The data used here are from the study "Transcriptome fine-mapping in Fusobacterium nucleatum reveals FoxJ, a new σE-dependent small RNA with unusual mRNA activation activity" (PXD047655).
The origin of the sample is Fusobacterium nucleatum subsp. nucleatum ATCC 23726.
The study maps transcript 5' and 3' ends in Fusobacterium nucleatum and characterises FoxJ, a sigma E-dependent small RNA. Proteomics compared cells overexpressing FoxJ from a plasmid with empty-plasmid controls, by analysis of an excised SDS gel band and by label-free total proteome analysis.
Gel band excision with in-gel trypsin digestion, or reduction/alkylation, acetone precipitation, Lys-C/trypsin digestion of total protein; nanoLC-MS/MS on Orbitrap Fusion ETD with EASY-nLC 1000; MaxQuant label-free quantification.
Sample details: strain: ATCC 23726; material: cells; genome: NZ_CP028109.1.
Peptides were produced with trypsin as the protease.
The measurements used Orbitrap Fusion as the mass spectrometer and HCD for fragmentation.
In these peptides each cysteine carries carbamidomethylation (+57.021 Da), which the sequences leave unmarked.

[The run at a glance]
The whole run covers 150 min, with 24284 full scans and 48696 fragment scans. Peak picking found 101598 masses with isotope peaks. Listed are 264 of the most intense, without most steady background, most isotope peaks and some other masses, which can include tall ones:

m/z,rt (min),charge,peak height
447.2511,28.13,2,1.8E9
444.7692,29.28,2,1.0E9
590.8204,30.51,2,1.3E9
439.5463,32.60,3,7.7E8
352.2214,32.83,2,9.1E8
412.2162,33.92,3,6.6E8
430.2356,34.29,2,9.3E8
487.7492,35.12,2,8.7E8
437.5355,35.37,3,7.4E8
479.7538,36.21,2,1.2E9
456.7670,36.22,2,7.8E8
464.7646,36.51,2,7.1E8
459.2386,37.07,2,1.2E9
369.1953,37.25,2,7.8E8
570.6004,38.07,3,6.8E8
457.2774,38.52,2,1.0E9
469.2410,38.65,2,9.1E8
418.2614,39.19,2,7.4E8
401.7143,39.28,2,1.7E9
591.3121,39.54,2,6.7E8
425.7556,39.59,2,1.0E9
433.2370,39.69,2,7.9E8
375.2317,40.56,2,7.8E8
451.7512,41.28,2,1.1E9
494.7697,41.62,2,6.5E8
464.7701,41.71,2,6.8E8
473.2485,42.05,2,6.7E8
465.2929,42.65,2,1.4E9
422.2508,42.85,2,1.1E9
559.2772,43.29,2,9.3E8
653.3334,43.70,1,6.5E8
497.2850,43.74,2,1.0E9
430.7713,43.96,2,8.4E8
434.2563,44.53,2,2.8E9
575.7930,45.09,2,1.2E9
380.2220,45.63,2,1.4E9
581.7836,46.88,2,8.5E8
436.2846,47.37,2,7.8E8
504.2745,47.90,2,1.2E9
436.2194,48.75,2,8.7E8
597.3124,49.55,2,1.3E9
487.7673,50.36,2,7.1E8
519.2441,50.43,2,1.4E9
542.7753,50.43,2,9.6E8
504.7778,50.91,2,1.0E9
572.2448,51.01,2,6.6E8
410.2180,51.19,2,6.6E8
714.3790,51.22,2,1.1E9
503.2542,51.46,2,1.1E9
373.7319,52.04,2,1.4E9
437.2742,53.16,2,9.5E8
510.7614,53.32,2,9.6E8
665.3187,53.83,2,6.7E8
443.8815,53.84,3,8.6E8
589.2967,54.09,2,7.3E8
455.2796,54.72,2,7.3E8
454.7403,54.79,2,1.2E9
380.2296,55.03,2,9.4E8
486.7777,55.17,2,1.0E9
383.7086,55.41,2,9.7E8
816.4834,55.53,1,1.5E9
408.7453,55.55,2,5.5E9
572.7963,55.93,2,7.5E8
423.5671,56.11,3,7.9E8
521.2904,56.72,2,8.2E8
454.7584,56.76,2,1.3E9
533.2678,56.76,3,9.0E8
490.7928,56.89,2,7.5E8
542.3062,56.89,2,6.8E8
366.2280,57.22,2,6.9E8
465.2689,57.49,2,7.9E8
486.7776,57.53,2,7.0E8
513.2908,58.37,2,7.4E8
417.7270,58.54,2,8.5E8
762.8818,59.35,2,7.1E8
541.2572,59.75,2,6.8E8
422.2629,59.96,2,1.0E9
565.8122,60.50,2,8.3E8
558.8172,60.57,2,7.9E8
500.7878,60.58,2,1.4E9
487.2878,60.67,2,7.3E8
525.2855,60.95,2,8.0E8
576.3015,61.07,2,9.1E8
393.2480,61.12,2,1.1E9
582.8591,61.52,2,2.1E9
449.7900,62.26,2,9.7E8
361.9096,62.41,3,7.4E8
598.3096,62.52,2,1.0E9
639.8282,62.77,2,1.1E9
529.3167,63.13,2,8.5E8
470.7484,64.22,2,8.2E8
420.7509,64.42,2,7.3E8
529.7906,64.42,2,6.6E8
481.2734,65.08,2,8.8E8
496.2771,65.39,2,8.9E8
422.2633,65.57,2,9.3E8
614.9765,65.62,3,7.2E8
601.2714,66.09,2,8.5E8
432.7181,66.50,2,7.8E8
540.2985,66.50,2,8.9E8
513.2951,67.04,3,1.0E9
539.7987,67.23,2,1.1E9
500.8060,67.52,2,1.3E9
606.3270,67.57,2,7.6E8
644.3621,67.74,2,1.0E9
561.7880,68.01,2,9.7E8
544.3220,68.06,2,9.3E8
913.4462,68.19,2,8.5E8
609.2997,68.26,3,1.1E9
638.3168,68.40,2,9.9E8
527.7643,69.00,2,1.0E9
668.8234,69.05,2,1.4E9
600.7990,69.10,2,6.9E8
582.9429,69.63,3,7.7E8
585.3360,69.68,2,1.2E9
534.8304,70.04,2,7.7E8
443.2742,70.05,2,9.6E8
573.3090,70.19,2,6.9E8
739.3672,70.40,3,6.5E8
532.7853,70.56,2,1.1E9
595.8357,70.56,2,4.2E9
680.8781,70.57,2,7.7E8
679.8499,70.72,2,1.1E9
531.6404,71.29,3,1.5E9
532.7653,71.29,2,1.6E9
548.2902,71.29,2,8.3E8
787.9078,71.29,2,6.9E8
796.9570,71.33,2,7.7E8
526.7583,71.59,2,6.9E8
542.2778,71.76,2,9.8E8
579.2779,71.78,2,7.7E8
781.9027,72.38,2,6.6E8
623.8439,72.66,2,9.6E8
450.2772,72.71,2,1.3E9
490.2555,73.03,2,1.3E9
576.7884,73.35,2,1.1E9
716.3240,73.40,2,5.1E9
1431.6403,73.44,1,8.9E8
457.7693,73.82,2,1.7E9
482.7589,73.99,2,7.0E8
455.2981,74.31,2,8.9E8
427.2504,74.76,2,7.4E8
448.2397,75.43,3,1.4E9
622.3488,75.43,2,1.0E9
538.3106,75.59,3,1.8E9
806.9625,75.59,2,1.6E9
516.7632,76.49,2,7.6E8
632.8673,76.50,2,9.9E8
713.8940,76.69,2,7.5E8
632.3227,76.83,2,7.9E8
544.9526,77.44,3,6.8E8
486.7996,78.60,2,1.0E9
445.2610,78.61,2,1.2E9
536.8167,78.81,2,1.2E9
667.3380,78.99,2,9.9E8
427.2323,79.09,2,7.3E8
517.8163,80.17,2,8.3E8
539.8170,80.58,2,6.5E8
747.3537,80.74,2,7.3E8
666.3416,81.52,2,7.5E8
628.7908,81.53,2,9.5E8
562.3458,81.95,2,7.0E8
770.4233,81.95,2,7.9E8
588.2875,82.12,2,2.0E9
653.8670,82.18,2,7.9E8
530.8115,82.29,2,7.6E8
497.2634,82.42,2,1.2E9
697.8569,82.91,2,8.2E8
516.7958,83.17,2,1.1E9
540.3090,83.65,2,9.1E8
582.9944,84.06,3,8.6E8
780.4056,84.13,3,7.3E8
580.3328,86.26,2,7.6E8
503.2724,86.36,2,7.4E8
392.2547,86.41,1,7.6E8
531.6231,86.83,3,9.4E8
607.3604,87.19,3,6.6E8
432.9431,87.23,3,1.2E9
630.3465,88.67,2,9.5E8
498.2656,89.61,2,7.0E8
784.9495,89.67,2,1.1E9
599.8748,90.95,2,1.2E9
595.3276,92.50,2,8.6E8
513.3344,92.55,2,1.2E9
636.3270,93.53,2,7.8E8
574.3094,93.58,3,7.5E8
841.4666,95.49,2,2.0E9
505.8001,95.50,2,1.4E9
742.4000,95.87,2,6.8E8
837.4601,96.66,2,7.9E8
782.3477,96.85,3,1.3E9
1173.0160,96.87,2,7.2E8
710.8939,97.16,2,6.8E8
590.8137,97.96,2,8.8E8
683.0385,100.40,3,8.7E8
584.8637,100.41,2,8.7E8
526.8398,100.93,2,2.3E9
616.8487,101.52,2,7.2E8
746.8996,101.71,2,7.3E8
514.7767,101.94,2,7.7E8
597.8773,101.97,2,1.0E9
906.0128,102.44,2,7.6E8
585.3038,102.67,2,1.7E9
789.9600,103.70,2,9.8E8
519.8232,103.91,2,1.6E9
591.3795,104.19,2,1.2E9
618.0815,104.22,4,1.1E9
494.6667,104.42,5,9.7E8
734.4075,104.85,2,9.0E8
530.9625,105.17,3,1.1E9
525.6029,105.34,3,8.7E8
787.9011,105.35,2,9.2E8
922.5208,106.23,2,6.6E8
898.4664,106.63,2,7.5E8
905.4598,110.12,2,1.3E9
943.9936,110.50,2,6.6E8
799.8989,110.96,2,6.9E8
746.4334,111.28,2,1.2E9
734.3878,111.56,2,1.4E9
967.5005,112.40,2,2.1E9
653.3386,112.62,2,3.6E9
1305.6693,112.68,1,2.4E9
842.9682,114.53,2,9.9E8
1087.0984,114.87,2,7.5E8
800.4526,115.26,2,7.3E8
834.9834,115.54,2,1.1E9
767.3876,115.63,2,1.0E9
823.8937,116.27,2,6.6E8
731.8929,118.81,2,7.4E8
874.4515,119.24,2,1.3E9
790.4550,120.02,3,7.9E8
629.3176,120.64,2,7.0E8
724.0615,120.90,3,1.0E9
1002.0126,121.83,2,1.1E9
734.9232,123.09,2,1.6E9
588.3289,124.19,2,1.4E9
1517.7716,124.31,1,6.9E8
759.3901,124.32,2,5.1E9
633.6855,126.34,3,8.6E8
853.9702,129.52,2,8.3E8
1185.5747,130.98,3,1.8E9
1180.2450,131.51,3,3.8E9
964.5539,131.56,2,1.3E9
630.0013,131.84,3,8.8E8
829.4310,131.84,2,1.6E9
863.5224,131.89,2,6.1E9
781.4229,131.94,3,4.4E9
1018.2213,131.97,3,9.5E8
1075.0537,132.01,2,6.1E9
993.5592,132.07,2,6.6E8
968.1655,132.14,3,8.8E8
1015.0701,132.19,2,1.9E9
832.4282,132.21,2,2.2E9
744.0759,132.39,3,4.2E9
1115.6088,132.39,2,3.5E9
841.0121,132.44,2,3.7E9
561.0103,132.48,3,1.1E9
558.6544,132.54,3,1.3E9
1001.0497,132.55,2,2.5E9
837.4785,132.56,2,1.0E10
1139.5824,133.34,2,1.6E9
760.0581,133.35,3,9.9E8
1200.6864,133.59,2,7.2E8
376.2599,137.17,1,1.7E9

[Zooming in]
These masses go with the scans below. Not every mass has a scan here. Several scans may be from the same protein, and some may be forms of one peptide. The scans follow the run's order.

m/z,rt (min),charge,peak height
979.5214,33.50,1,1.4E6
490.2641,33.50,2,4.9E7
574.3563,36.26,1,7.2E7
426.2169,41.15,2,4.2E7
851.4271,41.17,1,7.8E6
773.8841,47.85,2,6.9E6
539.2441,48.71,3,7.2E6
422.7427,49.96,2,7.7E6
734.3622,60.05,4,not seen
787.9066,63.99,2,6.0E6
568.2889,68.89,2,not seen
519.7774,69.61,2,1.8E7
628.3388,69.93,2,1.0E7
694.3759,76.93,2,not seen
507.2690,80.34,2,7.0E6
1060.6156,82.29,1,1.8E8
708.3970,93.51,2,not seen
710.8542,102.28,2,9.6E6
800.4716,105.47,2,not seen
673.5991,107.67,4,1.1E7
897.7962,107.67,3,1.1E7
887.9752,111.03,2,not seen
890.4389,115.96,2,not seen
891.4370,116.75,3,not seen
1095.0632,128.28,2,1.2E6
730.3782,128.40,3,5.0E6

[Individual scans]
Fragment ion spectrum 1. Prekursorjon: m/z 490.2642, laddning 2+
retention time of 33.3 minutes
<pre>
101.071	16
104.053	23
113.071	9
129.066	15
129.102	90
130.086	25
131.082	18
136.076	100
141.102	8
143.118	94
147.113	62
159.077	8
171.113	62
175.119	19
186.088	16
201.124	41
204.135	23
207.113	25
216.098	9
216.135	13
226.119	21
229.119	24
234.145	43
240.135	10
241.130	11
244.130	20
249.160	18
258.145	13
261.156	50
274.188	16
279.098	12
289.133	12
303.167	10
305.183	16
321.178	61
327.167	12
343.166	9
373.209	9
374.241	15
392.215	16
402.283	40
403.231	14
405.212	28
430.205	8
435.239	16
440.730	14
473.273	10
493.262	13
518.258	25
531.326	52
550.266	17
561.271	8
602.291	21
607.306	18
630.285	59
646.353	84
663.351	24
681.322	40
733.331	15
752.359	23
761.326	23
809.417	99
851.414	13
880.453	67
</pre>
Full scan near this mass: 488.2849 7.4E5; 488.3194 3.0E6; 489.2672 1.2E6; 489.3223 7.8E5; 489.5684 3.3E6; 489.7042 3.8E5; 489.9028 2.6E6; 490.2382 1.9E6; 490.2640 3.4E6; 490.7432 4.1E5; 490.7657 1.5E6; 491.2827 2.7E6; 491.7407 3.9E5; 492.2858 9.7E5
Peptide call: VAYDEVRK (99%)
Source protein: Histidine ammonia-lyase 1 (hutH1, Q8RFC2)
Peak annotations: 129.102 (y(1)-18), 130.086 (y(1)-17), 136.076 (imm Y), 143.118 (a(2)), 147.113 (y(1)), 171.113 (b(2)), 201.124 (internal-EV-28), 229.119 (internal-EV), 279.098 (internal-YD), 402.283 (y(3)), 405.212 (y(6)^2+), 440.730 (y(7)^2+), 531.326 (y(4)), 646.353 (y(5)), 809.417 (y(6)), 880.453 (y(7))
Likely co-fragmented peptide: SADRAEMVNTSTGK (3+, m/z 489.57): 159.077 (b(2)), 204.135 (y(2)), 305.183 (y(3)), 392.215 (y(4)), 430.205 (b(4)), 493.262 (y(5)), 607.306 (y(6)), 630.285 (b(6)), 761.326 (b(7))

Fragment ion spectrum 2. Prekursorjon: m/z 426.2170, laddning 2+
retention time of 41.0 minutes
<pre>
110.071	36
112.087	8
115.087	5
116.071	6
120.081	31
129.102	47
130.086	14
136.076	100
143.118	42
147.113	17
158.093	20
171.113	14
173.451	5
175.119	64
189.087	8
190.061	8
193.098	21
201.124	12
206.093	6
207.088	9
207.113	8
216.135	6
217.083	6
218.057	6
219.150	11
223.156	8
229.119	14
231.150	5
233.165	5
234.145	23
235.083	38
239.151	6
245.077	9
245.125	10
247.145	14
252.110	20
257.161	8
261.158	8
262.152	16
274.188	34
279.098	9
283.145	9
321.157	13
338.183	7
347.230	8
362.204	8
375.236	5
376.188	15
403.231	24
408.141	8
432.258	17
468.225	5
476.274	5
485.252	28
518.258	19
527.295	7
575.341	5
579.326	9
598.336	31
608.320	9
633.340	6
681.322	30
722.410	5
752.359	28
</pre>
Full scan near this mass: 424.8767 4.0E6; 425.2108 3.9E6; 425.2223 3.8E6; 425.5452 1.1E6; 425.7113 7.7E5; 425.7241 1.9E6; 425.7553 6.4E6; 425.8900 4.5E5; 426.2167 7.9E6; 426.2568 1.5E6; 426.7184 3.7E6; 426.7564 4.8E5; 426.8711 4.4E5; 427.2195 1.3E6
Relative to scan 1, the neutral mass is about 128.09 Da lighter. Recurring here: scan 1's b(2). Shifted by that mass: scan 1's y(3) to 274.188 (y(2) here), y(4) to 403.231 (y(3) here), y(5) to 518.258 (y(4) here), y(6) to 681.322 (y(5) here), y(7) to 752.359 (y(6) here).
Peptide call: VAYDEVR (99%)
Source protein: Histidine ammonia-lyase 1 (hutH1, Q8RFC2)
Peak annotations: 112.087 (imm R-17), 136.076 (imm Y), 143.118 (a(2)), 158.093 (y(1)-17), 171.113 (b(2)), 175.119 (y(1)), 257.161 (y(2)-17), 274.188 (y(2)), 403.231 (y(3)), 408.141 (internal-YDE), 518.258 (y(4)), 681.322 (y(5)), 752.359 (y(6))
Likely co-fragmented peptide: KFVEISK (2+, m/z 425.76): 147.113 (y(1)), 234.145 (y(2)), 347.230 (y(3)), 476.274 (y(4)), 575.341 (y(5)), 722.410 (y(6))

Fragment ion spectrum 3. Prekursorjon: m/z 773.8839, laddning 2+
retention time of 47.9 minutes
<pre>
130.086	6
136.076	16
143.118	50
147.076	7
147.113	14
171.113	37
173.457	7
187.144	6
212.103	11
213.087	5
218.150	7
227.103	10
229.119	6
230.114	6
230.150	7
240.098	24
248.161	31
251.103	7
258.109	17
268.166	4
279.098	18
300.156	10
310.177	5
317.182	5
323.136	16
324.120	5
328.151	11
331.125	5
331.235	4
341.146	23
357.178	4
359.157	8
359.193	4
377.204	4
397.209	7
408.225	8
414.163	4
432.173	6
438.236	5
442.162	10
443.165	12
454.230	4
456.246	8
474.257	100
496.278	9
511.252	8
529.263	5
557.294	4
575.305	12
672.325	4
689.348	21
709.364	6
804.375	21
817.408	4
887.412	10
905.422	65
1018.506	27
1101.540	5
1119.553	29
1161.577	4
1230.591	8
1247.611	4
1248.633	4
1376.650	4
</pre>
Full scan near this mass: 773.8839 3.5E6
Peptide call: AVEQTITDNTPETK (99%)
Source protein: L,D-transpeptidase catalytic domain protein (HMPREF0397_0575, D5RBJ0)
Peak annotations: 130.086 (y(1)-17), 143.118 (a(2)), 147.113 (y(1)), 171.113 (b(2)), 212.103 (internal-QT-18), 227.103 (internal-PE), 229.119 (internal-VE), 230.114 (internal-QT), 230.150 (y(2)-18), 240.098 (internal-EQ-18), 248.161 (y(2)), 258.109 (internal-EQ), 300.156 (b(3)), 328.151 (internal-TPE), 331.125 (internal-TDN), 341.146 (internal-EQT-18), 357.178 (internal-VEQ), 359.157 (internal-EQT), 359.193 (y(3)-18), 377.204 (y(3)), 432.173 (internal-TDNT), 456.246 (y(4)-18), 474.257 (y(4)), 511.252 (b(5)-18), 529.263 (b(5)), 557.294 (y(5)-18), 575.305 (y(5)), 672.325 (y(6)-17), 689.348 (y(6)), 804.375 (y(7)), 887.412 (y(8)-18), 905.422 (y(8)), 1018.506 (y(9)), 1101.540 (y(10)-18), 1119.553 (y(10)), 1230.591 (y(11)-17), 1247.611 (y(11)), 1376.650 (y(12))

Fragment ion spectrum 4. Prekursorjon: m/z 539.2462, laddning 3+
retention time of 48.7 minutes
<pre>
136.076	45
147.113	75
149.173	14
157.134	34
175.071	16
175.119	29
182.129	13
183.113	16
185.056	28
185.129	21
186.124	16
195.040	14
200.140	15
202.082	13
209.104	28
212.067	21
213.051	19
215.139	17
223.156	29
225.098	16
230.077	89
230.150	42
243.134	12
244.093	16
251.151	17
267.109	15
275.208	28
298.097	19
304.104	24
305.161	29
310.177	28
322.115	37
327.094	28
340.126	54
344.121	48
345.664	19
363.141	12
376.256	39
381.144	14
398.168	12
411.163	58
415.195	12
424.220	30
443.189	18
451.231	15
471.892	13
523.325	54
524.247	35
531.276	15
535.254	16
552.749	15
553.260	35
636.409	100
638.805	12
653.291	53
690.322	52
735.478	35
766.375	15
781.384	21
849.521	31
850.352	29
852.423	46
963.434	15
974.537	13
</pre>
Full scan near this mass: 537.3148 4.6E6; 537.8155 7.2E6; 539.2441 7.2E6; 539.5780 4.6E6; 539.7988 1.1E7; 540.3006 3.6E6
Peptide call: DSHALELCHENYK (99%)
Source protein: Met-10+ like-protein (HMPREF0397_0168, D5RAD3)
Peak annotations: 136.076 (imm Y), 147.113 (y(1)), 175.071 (a(2)), 185.056 (b(2)-18), 310.177 (y(2)), 322.115 (b(3)-18), 340.126 (b(3)), 345.664 (y(5)^2+), 411.163 (b(4)), 424.220 (y(3)), 451.231 (internal-HALE), 471.892 (y(11)^3+), 524.247 (b(5)), 535.254 (y(4)-18), 553.260 (y(4)), 638.805 (y(10)^2+), 653.291 (b(6)), 690.322 (y(5)), 766.375 (b(7)), 850.352 (y(6)), 963.434 (y(7))
Likely co-fragmented peptide: DNNVLFTKK (2+, m/z 539.80): 230.077 (b(2)), 275.208 (y(2)), 344.121 (b(3)), 376.256 (y(3)), 443.189 (b(4)), 523.325 (y(4)), 636.409 (y(5)), 735.478 (y(6)), 849.521 (y(7))

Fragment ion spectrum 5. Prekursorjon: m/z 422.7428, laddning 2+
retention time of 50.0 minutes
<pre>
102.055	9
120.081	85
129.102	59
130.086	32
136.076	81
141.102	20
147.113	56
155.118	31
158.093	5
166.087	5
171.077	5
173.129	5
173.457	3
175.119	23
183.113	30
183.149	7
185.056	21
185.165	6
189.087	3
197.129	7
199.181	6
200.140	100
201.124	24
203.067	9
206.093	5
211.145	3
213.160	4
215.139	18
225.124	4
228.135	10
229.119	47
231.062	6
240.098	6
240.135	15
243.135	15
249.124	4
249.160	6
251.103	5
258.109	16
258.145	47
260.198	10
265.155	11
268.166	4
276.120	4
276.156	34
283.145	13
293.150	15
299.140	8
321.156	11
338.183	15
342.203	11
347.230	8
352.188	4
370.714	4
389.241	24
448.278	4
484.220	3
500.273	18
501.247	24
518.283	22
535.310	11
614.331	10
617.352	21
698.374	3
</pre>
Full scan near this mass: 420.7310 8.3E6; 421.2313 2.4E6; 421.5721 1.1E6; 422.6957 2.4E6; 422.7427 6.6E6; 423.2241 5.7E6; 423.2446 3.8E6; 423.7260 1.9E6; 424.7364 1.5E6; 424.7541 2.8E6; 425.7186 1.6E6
Peptide call: NIVEIEK (98%)
Source protein: L,D-transpeptidase catalytic domain protein (HMPREF0397_0575, D5RBJ0)
Peak annotations: 102.055 (imm E), 129.102 (y(1)-18), 130.086 (y(1)-17), 147.113 (y(1)), 200.140 (a(2)), 228.135 (b(2)), 258.145 (y(2)-18), 276.156 (y(2)), 342.203 (internal-IVE), 389.241 (y(3)), 500.273 (y(4)-18), 518.283 (y(4)), 617.352 (y(5)), 698.374 (b(6))

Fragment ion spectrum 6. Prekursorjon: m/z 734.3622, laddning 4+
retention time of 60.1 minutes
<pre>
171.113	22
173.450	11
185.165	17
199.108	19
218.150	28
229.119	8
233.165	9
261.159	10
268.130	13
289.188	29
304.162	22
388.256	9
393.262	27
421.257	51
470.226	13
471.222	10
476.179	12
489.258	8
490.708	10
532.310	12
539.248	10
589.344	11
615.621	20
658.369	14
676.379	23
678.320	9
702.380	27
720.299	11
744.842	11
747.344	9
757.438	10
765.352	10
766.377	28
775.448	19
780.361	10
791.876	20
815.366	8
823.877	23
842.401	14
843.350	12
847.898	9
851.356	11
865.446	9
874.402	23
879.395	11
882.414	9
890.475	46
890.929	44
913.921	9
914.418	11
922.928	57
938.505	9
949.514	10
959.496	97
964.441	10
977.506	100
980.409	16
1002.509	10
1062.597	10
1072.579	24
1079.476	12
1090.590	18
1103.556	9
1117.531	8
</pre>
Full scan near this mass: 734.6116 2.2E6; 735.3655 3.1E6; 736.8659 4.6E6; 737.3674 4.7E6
Peptide call: VLAHPASVDSIPTSANQEDHVSM[Oxidation]GSVAAK (99%)
Source protein: Histidine ammonia-lyase 1 (hutH1, Q8RFC2)
Peak annotations: 171.113 (internal-VA), 185.165 (a(2)), 199.108 (internal-PT), 218.150 (y(2)), 289.188 (y(3)), 388.256 (y(4)), 393.262 (a(4)), 421.257 (b(4)), 470.226 (internal-PASVD), 471.222 (internal-PTSAN), 489.258 (b(10)^2+), 532.310 (y(6)), 589.344 (b(6)), 615.621 (y(18)^3+), 658.369 (b(7)-18), 676.379 (b(7)), 702.380 (y(8)-64), 744.842 (y(14)^2+), 757.438 (b(8)-18), 766.377 (y(8)), 775.448 (b(8)), 780.361 (y(15)^2+), 791.876 (y(16)-64^2+), 815.366 (y(16)-17^2+), 823.877 (y(16)^2+), 842.401 (y(17)-64^2+), 865.446 (y(9)), 874.402 (y(17)^2+), 890.475 (b(9)), 890.929 (y(18)-64^2+), 913.921 (y(18)-18^2+), 914.418 (y(18)-17^2+), 922.928 (y(18)^2+), 938.505 (y(10)-64), 949.514 (a(10)), 959.496 (b(10)-18), 977.506 (b(10)), 1002.509 (y(10)), 1062.597 (a(11)), 1072.579 (b(11)-18), 1090.590 (b(11)), 1117.531 (y(11))

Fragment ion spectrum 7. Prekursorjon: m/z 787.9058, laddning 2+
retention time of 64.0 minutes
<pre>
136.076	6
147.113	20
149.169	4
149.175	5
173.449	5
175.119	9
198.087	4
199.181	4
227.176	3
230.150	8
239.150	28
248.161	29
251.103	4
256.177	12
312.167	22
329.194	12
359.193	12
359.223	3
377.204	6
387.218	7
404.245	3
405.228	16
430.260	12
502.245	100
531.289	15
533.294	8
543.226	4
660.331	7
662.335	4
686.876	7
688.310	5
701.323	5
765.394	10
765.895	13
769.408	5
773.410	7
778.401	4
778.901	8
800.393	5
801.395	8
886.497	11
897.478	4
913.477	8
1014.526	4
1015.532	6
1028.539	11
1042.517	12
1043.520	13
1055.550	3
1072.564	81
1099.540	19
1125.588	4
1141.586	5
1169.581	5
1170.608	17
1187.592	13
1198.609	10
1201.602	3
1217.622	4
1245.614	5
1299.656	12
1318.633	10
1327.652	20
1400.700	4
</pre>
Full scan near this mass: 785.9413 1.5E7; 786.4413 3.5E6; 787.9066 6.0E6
Peptide call: SDVENRVIEGVETK (99%)
Source protein: Met-10+ like-protein (HMPREF0397_0168, D5RAD3)
Peak annotations: 147.113 (y(1)), 230.150 (y(2)-18), 248.161 (y(2)), 359.193 (y(3)-18), 377.204 (y(3)), 533.294 (y(5)), 662.335 (y(6)), 686.876 (y(12)^2+), 701.323 (b(6)), 778.901 (precursor-18^2+), 800.393 (b(7)), 913.477 (b(8)), 1014.526 (a(9)), 1042.517 (b(9)), 1043.520 (b(9) isotope), 1099.540 (b(10)), 1170.608 (a(11)), 1198.609 (b(11)), 1299.656 (a(12)), 1327.652 (b(12))

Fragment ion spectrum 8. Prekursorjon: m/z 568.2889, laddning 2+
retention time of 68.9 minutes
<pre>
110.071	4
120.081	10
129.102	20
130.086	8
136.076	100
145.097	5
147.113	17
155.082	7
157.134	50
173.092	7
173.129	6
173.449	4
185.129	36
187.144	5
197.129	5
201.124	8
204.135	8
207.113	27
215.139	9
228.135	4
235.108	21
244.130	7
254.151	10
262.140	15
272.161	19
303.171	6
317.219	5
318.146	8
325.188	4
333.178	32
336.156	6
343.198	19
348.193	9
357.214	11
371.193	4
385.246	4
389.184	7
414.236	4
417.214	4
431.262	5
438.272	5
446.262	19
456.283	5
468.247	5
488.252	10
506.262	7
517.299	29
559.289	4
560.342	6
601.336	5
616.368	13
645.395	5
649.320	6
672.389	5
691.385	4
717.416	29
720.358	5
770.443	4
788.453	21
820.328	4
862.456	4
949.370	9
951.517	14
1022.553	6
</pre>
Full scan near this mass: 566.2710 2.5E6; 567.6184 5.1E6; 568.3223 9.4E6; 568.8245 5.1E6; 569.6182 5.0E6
Peptide call: KGLEDM[Oxidation]LEGK (60%); anything else (40%)
Source protein: AAA domain-containing protein (HMPREF3221_01704, A0A133NQS5), if the peptide is right
Peak annotations: 129.102 (y(1)-18), 130.086 (y(1)-17), 147.113 (y(1)), 204.135 (y(2)), 333.178 (y(3)), 446.262 (y(4)), 559.289 (precursor-18^2+), 820.328 (y(7)-17)

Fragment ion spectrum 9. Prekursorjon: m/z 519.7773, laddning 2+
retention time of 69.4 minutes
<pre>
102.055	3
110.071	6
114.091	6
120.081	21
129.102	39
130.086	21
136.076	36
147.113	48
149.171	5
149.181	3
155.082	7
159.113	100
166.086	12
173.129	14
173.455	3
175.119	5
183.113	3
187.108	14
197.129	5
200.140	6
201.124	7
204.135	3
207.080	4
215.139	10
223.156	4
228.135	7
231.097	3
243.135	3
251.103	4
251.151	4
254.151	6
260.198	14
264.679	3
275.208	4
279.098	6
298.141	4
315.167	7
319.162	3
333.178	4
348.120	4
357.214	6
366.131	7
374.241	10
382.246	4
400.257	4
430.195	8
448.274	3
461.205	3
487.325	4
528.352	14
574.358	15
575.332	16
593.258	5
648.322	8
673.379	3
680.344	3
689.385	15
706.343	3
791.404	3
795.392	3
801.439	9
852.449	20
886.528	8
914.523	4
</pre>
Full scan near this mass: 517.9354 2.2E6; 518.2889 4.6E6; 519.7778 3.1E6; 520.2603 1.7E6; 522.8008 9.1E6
Peptide call: SVYDSLNIK (99%)
Source protein: L,D-transpeptidase catalytic domain protein (HMPREF0397_0575, D5RBJ0)
Peak annotations: 129.102 (y(1)-18), 130.086 (y(1)-17), 136.076 (imm Y), 147.113 (y(1)), 159.113 (a(2)), 173.129 (internal-SL-28), 183.113 (internal-SL-18), 187.108 (b(2)), 200.140 (internal-LN-28), 201.124 (internal-SL), 228.135 (internal-LN), 251.103 (internal-YD-28), 260.198 (y(2)), 279.098 (internal-YD), 315.167 (internal-SLN), 348.120 (internal-YDS-18), 357.214 (y(3)-17), 366.131 (internal-YDS), 374.241 (y(3)), 430.195 (internal-DSLN), 487.325 (y(4)), 574.358 (y(5)), 689.385 (y(6)), 852.449 (y(7))
Likely co-fragmented peptide: FRQLAGAGLIPGVKK (3+, m/z 518.99): 275.208 (y(2)), 528.352 (y(5)), 673.379 (b(6)), 801.439 (b(8)), 914.523 (b(9))

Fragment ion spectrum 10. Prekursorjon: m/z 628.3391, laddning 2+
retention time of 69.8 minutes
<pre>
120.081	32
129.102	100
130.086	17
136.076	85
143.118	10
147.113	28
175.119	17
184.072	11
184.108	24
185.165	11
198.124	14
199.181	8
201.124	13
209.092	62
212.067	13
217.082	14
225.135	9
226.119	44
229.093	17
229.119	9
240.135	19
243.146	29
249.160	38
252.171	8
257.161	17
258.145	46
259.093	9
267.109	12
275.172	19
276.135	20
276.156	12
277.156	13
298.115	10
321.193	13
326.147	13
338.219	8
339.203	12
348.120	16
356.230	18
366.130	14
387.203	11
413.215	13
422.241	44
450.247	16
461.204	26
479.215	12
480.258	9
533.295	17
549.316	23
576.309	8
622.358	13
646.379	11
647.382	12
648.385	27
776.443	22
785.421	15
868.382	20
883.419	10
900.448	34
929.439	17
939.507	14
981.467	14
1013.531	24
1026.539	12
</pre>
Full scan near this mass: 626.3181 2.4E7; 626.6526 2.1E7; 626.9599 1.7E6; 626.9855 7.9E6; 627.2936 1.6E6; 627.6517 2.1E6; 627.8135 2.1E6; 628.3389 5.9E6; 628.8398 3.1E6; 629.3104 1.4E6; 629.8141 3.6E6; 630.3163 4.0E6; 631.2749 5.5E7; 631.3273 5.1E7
Peptide call: NKIDYSIFQK (99%)
Source protein: L,D-transpeptidase catalytic domain protein (HMPREF0397_0575, D5RBJ0)
Peak annotations: 120.081 (imm F), 129.102 (y(1)-18), 130.086 (y(1)-17), 136.076 (imm Y), 147.113 (y(1)), 225.135 (b(2)-18), 226.119 (b(2)-17), 243.146 (b(2)), 257.161 (y(2)-18), 258.145 (y(2)-17), 275.172 (y(2)), 338.219 (b(3)-18), 339.203 (b(3)-17), 348.120 (internal-DYS-18), 356.230 (b(3)), 366.130 (internal-DYS), 422.241 (y(3)), 479.215 (internal-IDYS), 622.358 (y(5)), 785.421 (y(6)), 883.419 (y(7)-17), 900.448 (y(7)), 1013.531 (y(8))
Likely co-fragmented peptide: NNSYQVVAFGR (2+, m/z 627.82): 175.119 (y(1)), 229.093 (b(2)), 450.247 (y(4)), 549.316 (y(5)), 648.385 (y(6)), 776.443 (y(7)), 939.507 (y(8)), 1026.539 (y(9))

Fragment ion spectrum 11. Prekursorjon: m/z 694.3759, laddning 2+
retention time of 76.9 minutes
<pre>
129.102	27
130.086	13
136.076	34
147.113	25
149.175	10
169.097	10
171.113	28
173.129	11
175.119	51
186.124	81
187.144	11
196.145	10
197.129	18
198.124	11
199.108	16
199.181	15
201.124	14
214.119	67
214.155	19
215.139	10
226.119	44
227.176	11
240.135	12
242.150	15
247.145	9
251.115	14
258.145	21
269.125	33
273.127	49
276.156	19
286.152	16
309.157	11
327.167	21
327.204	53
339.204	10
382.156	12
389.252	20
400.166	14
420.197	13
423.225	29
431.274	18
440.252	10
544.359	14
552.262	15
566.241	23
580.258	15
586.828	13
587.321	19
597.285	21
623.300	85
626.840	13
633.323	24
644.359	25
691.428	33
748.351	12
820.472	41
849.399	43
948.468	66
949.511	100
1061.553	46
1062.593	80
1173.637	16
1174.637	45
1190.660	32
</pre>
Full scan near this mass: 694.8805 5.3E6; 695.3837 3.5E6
Peptide call: NVLIVTDEDTIR (99%)
Source protein: phosphoglycerate mutase (2,3-diphosphoglycerate-dependent) (HMPREF0397_0596, D5RBL1)
Peak annotations: 175.119 (y(1)), 186.124 (a(2)), 214.119 (b(2)), 327.204 (b(3)), 389.252 (y(3)), 633.323 (y(5)), 748.351 (y(6)), 849.399 (y(7)), 948.468 (y(8)), 1061.553 (y(9)), 1174.637 (y(10))
Likely co-fragmented peptide: TPQIEEFIQKR (2+, m/z 694.88): 199.108 (b(2)), 327.167 (b(3)), 431.274 (y(3)), 440.252 (b(4)), 544.359 (y(4)), 691.428 (y(5)), 820.472 (y(6)), 949.511 (y(7)), 1062.593 (y(8)), 1190.660 (y(9))

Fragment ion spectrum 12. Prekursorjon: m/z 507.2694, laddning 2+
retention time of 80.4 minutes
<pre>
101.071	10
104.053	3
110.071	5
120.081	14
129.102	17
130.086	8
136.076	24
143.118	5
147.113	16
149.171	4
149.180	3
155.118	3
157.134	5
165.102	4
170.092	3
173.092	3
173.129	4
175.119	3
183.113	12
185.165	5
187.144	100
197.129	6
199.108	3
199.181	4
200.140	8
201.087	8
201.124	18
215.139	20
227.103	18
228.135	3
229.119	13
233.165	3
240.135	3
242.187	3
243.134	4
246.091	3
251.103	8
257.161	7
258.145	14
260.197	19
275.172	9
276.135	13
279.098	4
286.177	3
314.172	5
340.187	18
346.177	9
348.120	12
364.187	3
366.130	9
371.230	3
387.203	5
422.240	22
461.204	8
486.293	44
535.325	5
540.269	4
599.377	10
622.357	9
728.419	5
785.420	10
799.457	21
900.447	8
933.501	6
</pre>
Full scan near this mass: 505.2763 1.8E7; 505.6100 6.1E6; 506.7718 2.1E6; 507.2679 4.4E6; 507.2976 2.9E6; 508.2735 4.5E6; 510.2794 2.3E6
Against scan 10, this peptide measures about 242.14 Da lighter. Recurring here: scan 10's y(1), y(2), y(3), y(5), y(6) and y(7).
Peptide call: IDYSIFQK (99%)
Source protein: L,D-transpeptidase catalytic domain protein (HMPREF0397_0575, D5RBJ0)
Peak annotations: 101.071 (imm Q), 120.081 (imm F), 129.102 (y(1)-18), 130.086 (y(1)-17), 136.076 (imm Y), 147.113 (y(1)), 201.124 (a(2)), 229.119 (b(2)), 257.161 (y(2)-18), 258.145 (y(2)-17), 275.172 (y(2)), 348.120 (internal-DYS-18), 364.187 (a(3)), 366.130 (internal-DYS), 422.240 (y(3)), 461.204 (b(4)-18), 535.325 (y(4)), 622.357 (y(5)), 785.420 (y(6)), 900.447 (y(7))

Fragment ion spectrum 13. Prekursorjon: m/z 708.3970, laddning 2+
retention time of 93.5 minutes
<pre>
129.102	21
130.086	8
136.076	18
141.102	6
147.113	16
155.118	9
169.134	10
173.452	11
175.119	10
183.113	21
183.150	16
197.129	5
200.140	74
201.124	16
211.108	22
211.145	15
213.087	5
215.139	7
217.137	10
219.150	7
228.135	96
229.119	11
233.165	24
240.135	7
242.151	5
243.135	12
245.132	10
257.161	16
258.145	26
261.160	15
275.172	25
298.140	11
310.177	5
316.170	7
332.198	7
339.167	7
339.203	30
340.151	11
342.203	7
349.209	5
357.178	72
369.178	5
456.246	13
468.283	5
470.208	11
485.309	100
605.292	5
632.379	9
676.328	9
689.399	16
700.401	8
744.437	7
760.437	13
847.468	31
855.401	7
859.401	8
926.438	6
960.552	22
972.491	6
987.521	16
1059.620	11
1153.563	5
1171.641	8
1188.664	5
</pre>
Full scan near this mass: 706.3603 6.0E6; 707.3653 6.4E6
Peptide call: NLEVISAGFPIQK (99%)
Source protein: phosphoglycerate mutase (2,3-diphosphoglycerate-dependent) (HMPREF0397_0596, D5RBL1)
Peak annotations: 129.102 (y(1)-18), 130.086 (y(1)-17), 147.113 (y(1)), 183.113 (internal-IS-18), 183.150 (internal-PI-28), 200.140 (a(2)), 201.124 (internal-IS), 211.108 (b(2)-17), 211.145 (internal-PI), 215.139 (internal-LE-28), 228.135 (b(2)), 229.119 (internal-EV), 242.151 (internal-IQ), 243.135 (internal-LE), 257.161 (y(2)-18), 258.145 (y(2)-17), 275.172 (y(2)), 339.167 (b(3)-18), 339.203 (internal-PIQ), 340.151 (b(3)-17), 342.203 (internal-LEV), 357.178 (b(3)), 456.246 (b(4)), 468.283 (y(4)-17), 485.309 (y(4)), 632.379 (y(5)), 689.399 (y(6)), 760.437 (y(7)), 847.468 (y(8)), 960.552 (y(9)), 1059.620 (y(10)), 1171.641 (y(11)-17), 1188.664 (y(11))

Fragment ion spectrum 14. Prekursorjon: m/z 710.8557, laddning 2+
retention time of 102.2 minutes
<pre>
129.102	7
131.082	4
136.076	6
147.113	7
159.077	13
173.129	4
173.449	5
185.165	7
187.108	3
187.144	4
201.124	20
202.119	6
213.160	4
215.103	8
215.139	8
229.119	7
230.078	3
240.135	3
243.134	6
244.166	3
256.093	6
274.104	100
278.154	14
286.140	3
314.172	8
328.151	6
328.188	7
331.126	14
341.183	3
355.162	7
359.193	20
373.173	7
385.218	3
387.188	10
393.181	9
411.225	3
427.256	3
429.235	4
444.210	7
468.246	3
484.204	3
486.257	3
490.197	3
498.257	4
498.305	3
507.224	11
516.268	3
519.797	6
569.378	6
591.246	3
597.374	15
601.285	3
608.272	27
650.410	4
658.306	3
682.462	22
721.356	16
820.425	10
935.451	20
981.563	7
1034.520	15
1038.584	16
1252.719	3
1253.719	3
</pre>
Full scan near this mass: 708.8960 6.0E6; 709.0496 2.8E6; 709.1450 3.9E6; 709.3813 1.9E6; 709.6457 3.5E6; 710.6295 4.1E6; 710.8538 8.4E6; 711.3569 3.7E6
Peptide call: TGDIVDVITNDMK (99%)
Source protein: Met-10+ like-protein (HMPREF0397_0168, D5RAD3)
Peak annotations: 129.102 (y(1)-18), 131.082 (a(2)), 147.113 (y(1)), 159.077 (b(2)), 185.165 (internal-IV-28), 187.108 (internal-VD-28), 187.144 (internal-IT-28), 201.124 (internal-DI-28), 213.160 (internal-IV), 215.103 (internal-VD), 215.139 (internal-IT), 229.119 (internal-DI), 230.078 (internal-ND), 256.093 (b(3)-18), 274.104 (b(3)), 278.154 (y(2)), 286.140 (internal-GDI), 314.172 (internal-VDV), 328.188 (internal-DIV), 331.126 (internal-TND), 359.193 (a(4)), 387.188 (b(4)), 393.181 (y(3)), 427.256 (internal-IVDV), 429.235 (internal-DVIT), 444.210 (internal-ITND), 468.246 (b(5)-18), 486.257 (b(5)), 490.197 (y(4)-17), 507.224 (y(4)), 591.246 (y(5)-17), 601.285 (b(6)), 608.272 (y(5)), 721.356 (y(6)), 820.425 (y(7)), 935.451 (y(8)), 1034.520 (y(9))

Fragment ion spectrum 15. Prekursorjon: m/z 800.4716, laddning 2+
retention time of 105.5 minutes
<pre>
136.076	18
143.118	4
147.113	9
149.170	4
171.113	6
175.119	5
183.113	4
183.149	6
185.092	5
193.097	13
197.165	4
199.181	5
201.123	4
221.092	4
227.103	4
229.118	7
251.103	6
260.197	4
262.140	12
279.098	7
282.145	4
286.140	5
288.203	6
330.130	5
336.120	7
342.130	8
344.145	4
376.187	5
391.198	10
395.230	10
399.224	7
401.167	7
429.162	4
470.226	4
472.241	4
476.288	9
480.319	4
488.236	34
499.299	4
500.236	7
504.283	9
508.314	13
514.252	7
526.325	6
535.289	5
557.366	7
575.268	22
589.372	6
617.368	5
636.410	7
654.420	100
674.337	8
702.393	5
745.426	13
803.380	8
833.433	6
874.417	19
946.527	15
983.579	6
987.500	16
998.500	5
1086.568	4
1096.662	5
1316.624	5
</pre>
Peptide call: KFDIITLDPPSLIK (99%)
Source protein: Met-10+ like-protein (HMPREF0397_0168, D5RAD3)
Peak annotations: 147.113 (y(1)), 260.197 (y(2)), 282.145 (internal-PPS), 376.187 (internal-FDI), 391.198 (b(3)), 395.230 (internal-PPSL), 476.288 (a(4)), 504.283 (b(4)), 508.314 (internal-PPSLI), 557.366 (y(5)), 589.372 (a(5)), 617.368 (b(5)), 636.410 (y(6)-18), 654.420 (y(6)), 946.527 (b(8)), 983.579 (y(9)), 1096.662 (y(10))
Likely co-fragmented peptide: LGIDDVIAEVSPEDK (2+, m/z 800.41): 171.113 (b(2)), 262.140 (y(2)), 399.224 (b(4)), 488.236 (y(4)), 514.252 (b(5)), 575.268 (y(5)), 674.337 (y(6)), 803.380 (y(7)), 874.417 (y(8)), 987.500 (y(9)), 1086.568 (y(10)), 1316.624 (y(12))

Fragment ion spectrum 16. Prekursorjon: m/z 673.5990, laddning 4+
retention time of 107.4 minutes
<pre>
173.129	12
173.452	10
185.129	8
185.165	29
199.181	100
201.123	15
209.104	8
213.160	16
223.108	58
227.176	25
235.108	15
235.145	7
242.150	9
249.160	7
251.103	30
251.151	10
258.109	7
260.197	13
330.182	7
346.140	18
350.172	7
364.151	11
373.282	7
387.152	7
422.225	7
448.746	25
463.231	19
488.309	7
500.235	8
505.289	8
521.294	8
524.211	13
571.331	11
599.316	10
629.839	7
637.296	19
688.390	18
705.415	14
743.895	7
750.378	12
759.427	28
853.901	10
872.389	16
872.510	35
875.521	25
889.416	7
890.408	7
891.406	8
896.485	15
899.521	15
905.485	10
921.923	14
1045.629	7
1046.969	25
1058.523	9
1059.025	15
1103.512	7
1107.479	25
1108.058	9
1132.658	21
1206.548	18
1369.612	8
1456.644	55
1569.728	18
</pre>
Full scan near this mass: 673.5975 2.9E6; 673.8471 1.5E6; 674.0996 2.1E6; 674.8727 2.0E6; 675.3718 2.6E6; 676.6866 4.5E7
Peptide call: IISYVSEDRPMYIDIHAAEDLIK (90%)
Source protein: Histidine ammonia-lyase 1 (hutH1, Q8RFC2)
Peak annotations: 199.181 (a(2)), 227.176 (b(2)), 260.197 (y(2)), 350.172 (internal-SYV), 373.282 (y(3)), 387.152 (internal-AAED), 448.746 (y(8)^2+), 488.309 (y(4)), 505.289 (y(9)^2+), 688.390 (y(6)), 759.427 (y(7)), 896.485 (y(8)), 1058.523 (y(18)^2+), 1059.025 (y(18)^2+ isotope), 1108.058 (y(19)^2+)
Likely co-fragmented peptide: VLSGLGIAIVSTSK (2+, m/z 672.91): 213.160 (b(2)), 422.225 (y(4)), 521.294 (y(5)), 705.415 (y(7)), 875.521 (y(9)), 1045.629 (y(11)), 1132.658 (y(12))

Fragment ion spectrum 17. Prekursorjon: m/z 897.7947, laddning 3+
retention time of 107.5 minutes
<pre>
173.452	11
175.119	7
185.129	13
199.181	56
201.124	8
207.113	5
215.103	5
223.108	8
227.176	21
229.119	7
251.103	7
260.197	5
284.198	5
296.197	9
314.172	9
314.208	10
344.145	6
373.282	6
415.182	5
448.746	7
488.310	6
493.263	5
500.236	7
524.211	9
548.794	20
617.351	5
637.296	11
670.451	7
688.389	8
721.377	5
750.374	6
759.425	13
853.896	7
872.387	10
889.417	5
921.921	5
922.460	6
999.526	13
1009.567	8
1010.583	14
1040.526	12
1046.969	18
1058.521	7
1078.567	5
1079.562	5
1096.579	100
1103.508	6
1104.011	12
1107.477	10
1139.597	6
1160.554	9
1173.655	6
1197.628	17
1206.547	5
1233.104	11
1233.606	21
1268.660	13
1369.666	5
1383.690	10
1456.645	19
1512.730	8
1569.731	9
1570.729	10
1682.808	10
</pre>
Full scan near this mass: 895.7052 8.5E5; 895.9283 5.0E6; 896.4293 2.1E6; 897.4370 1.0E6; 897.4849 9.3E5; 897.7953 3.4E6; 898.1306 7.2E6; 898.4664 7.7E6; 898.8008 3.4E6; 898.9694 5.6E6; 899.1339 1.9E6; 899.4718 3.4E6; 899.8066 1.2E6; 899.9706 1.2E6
The same neutral mass as scan 16, at another charge and at about the same time. Shared peaks include that scan's b(2), y(2), y(3), y(4), y(6), y(7), y(8)^2+ and y(18)^2+.
Peptide call: IISYVSEDRPMYIDIHAAEDLIK (99%)
Source protein: Histidine ammonia-lyase 1 (hutH1, Q8RFC2)
Peak annotations: 199.181 (a(2)), 227.176 (b(2)), 260.197 (y(2)), 296.197 (b(3)-18), 314.208 (b(3)), 373.282 (y(3)), 448.746 (y(8)^2+), 488.310 (y(4)), 617.351 (y(5)), 688.389 (y(6)), 759.425 (y(7)), 1009.567 (y(9)), 1058.521 (y(18)^2+), 1233.104 (y(21)^2+), 1233.606 (y(21)^2+ isotope), 1682.808 (b(14))

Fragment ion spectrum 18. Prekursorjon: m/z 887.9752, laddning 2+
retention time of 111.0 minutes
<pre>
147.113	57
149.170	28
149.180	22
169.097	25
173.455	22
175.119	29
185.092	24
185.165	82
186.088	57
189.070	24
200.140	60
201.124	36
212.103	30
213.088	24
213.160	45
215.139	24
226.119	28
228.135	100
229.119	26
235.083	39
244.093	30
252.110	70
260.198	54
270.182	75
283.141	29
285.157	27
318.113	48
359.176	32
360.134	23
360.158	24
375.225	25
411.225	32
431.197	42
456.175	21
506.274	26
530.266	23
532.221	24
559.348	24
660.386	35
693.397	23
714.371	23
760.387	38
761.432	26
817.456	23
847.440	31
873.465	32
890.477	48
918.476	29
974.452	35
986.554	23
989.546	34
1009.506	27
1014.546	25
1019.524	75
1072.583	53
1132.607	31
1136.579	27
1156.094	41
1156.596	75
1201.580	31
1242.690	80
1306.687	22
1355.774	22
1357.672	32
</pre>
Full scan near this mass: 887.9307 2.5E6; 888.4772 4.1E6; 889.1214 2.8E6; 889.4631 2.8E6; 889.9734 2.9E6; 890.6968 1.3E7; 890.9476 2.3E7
Peptide call: VIGMELITACQAIDLK (99%)
Source protein: Histidine ammonia-lyase 1 (hutH1, Q8RFC2)
Peak annotations: 147.113 (y(1)), 185.165 (a(2)), 213.160 (b(2)), 260.198 (y(2)), 270.182 (b(3)), 318.113 (internal-GME), 360.134 (internal-ACQ), 375.225 (y(3)), 431.197 (internal-IGME), 530.266 (b(5)), 559.348 (y(5)), 847.440 (y(7)), 918.476 (y(8)), 1019.524 (y(9)), 1132.607 (y(10))

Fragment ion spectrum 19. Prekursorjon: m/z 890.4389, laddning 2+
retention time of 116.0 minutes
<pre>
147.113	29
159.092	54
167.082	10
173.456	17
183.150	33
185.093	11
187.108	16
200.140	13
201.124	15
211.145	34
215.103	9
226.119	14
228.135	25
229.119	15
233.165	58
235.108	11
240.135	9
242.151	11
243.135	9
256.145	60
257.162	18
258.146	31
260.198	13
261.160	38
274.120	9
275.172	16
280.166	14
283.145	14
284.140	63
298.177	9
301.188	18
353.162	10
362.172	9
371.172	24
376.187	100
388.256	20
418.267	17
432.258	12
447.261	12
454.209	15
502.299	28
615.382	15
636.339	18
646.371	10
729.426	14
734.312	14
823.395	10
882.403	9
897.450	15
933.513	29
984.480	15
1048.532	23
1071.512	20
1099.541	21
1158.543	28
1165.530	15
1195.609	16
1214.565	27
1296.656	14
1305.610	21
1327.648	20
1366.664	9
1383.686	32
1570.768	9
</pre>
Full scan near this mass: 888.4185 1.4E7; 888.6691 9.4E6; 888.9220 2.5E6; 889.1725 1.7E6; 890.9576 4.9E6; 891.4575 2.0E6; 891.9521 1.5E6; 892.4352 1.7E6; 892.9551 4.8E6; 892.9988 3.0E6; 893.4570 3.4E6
Peptide call: FLDVFSSSGGFSMSALK (98%)
Source protein: Met-10+ like-protein (HMPREF0397_0168, D5RAD3)
Peak annotations: 147.113 (y(1)), 233.165 (a(2)), 260.198 (y(2)), 261.160 (b(2)), 362.172 (internal-DVF), 376.187 (b(3)), 418.267 (y(4)), 636.339 (y(6)), 823.395 (y(8)-17), 897.450 (y(9)), 984.480 (y(10)), 1071.512 (y(11)), 1158.543 (y(12)), 1305.610 (y(13))

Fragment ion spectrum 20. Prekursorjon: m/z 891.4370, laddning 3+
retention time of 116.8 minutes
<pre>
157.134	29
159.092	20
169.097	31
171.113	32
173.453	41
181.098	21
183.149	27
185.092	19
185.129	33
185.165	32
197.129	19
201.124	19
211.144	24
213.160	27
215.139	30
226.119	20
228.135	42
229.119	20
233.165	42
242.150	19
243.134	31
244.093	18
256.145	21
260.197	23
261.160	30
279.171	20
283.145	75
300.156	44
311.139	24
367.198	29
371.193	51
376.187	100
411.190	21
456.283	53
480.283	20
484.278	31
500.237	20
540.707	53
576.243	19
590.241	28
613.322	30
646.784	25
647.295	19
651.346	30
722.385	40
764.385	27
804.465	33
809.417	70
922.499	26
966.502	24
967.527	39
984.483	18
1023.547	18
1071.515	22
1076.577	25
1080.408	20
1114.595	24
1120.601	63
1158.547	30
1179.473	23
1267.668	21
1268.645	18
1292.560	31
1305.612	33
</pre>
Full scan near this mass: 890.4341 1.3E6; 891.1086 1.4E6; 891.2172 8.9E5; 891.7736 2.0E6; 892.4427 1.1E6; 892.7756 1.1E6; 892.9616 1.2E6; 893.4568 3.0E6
Peptide call: YINDQTRFLDVFSSSGGFSMSALK at M+2 (60%); anything else (40%)
Source protein: Met-10+ like-protein (HMPREF0397_0168, D5RAD3) (or a close relative), if the peptide is right
Peak annotations: 201.124 (y(4)-17^2+), 260.197 (y(2)), 984.483 (y(10)), 1071.515 (y(11)), 1158.547 (y(12)), 1305.612 (y(13))

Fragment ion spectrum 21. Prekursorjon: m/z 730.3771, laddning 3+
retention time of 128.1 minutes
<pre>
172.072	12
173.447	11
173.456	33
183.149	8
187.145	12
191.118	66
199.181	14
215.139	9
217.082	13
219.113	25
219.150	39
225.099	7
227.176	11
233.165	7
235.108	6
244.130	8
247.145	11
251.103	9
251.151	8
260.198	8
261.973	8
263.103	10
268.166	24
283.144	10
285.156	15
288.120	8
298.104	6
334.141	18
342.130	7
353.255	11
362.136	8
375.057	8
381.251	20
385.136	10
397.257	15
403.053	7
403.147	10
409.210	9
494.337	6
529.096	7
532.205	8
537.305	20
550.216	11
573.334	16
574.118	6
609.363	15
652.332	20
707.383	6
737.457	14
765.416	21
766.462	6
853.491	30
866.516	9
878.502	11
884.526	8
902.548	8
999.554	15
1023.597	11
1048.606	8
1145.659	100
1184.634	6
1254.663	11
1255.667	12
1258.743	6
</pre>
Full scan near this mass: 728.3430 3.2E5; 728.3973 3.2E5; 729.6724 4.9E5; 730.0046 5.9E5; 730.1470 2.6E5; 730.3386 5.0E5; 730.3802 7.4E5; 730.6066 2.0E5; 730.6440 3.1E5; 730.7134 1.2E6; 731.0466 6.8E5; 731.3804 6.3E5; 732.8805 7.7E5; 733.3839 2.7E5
Peptide call: AFYSEADFIPGLIIDKFDK (99%)
Source protein: Met-10+ like-protein (HMPREF0397_0168, D5RAD3)
Peak annotations: 191.118 (a(2)), 219.113 (b(2)), 244.130 (y(2)-18), 268.166 (internal-IPG), 288.120 (internal-SEA), 334.141 (internal-ADF), 381.251 (internal-IPGL), 403.147 (internal-SEAD), 409.210 (y(3)), 494.337 (internal-PGLII), 537.305 (y(4)), 573.334 (y(10)^2+), 609.363 (internal-PGLIID), 652.332 (y(5)), 765.416 (y(6)), 878.502 (y(7)), 1048.606 (y(9)), 1145.659 (y(10)), 1258.743 (y(11))

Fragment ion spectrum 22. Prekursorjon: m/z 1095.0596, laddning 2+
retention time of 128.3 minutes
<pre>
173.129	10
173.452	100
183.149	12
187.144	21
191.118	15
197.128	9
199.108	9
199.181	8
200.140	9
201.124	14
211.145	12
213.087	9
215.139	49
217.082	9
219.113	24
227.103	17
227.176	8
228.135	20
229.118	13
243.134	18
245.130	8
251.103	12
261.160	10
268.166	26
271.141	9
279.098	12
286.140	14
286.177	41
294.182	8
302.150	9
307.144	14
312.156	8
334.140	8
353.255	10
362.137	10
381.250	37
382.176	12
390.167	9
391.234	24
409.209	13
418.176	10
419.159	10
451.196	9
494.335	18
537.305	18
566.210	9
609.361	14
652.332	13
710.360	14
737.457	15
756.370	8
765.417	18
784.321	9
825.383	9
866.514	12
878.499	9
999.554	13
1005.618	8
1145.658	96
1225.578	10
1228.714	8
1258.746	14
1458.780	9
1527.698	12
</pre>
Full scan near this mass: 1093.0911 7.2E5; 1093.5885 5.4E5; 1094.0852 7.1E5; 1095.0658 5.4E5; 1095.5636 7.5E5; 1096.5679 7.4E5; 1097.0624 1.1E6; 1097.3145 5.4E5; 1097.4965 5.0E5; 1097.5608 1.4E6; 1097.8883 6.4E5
The same neutral mass as scan 21, in a different charge state and at about the same time. Recurring here: scan 21's b(2), y(3), y(4), y(5), y(6), y(7), y(10) and y(11).
Peptide call: AFYSEADFIPGLIIDKFDK (99%)
Source protein: Met-10+ like-protein (HMPREF0397_0168, D5RAD3)
Peak annotations: 191.118 (a(2)), 219.113 (b(2)), 268.166 (internal-IPG), 334.140 (internal-ADF), 381.250 (internal-IPGL), 382.176 (b(3)), 409.209 (y(3)), 451.196 (b(4)-18), 494.335 (internal-PGLII), 537.305 (y(4)), 609.361 (internal-PGLIID), 652.332 (y(5)), 765.417 (y(6)), 784.321 (b(7)), 878.499 (y(7)), 1145.658 (y(10)), 1258.746 (y(11))

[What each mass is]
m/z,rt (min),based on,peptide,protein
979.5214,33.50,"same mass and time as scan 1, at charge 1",VAYDEVRK,hutH1
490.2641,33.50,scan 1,VAYDEVRK,hutH1
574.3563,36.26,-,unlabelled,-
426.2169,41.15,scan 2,VAYDEVR,hutH1
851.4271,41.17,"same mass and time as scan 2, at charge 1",VAYDEVR,hutH1
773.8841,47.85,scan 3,AVEQTITDNTPETK,"L,D-transpeptidase catalytic domain protein (D5RBJ0)"
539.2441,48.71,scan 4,DSHALELCHENYK,Met-10+ like-protein (D5RAD3)
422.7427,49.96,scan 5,NIVEIEK,"L,D-transpeptidase catalytic domain protein (D5RBJ0)"
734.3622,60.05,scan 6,VLAHPASVDSIPTSANQEDHVSM[Oxidation]GSVAAK,hutH1
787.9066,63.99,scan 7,SDVENRVIEGVETK,Met-10+ like-protein (D5RAD3)
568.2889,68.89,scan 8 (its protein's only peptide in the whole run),KGLEDM[Oxidation]LEGK (uncertain),"AAA domain-containing protein (A0A133NQS5), if the peptide is right (rests on one peptide)"
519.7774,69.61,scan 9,SVYDSLNIK,"L,D-transpeptidase catalytic domain protein (D5RBJ0)"
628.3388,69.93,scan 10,NKIDYSIFQK,"L,D-transpeptidase catalytic domain protein (D5RBJ0)"
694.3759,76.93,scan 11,NVLIVTDEDTIR,"phosphoglycerate mutase (2,3-diphosphoglycerate-dependent) (D5RBL1)"
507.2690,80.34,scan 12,IDYSIFQK,"L,D-transpeptidase catalytic domain protein (D5RBJ0)"
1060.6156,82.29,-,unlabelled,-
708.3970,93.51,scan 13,NLEVISAGFPIQK,"phosphoglycerate mutase (2,3-diphosphoglycerate-dependent) (D5RBL1)"
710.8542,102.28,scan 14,TGDIVDVITNDMK,Met-10+ like-protein (D5RAD3)
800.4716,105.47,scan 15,KFDIITLDPPSLIK,Met-10+ like-protein (D5RAD3)
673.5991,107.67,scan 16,IISYVSEDRPMYIDIHAAEDLIK,hutH1
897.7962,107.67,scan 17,IISYVSEDRPMYIDIHAAEDLIK,hutH1
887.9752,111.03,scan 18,VIGMELITACQAIDLK,hutH1
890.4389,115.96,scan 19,FLDVFSSSGGFSMSALK,Met-10+ like-protein (D5RAD3)
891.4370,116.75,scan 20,YINDQTRFLDVFSSSGGFSMSALK at M+2 (uncertain),"Met-10+ like-protein (D5RAD3) (or a close relative), if the peptide is right"
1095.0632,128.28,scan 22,AFYSEADFIPGLIIDKFDK,Met-10+ like-protein (D5RAD3)
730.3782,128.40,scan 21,AFYSEADFIPGLIIDKFDK,Met-10+ like-protein (D5RAD3)

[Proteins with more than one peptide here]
- Scans 1, 2, 6, 16, 17 and 18: 5 peptides of Histidine ammonia-lyase 1 (hutH1, Q8RFC2). These scans cover residues 402-430, 442-457 and 469-499 of its 516 residues.
- Scans 3, 5, 9, 10 and 12: 5 peptides of L,D-transpeptidase catalytic domain protein (HMPREF0397_0575, D5RBJ0). These scans cover residues 49-67, 248-254 and 361-374 of its 414 residues.
- Scans 4, 7, 14, 15, 19, 21 and 22: 6 peptides of Met-10+ like-protein (HMPREF0397_0168, D5RAD3). These scans cover residues 35-47, 100-118, 153-166, 220-236, 248-260 and 288-301 of its 393 residues. Scan 20 may belong here too.
- Scans 11 and 13: 2 peptides of phosphoglycerate mutase (2,3-diphosphoglycerate-dependent) (HMPREF0397_0596, D5RBL1). These scans cover residues 141-152 and 184-196 of its 204 residues.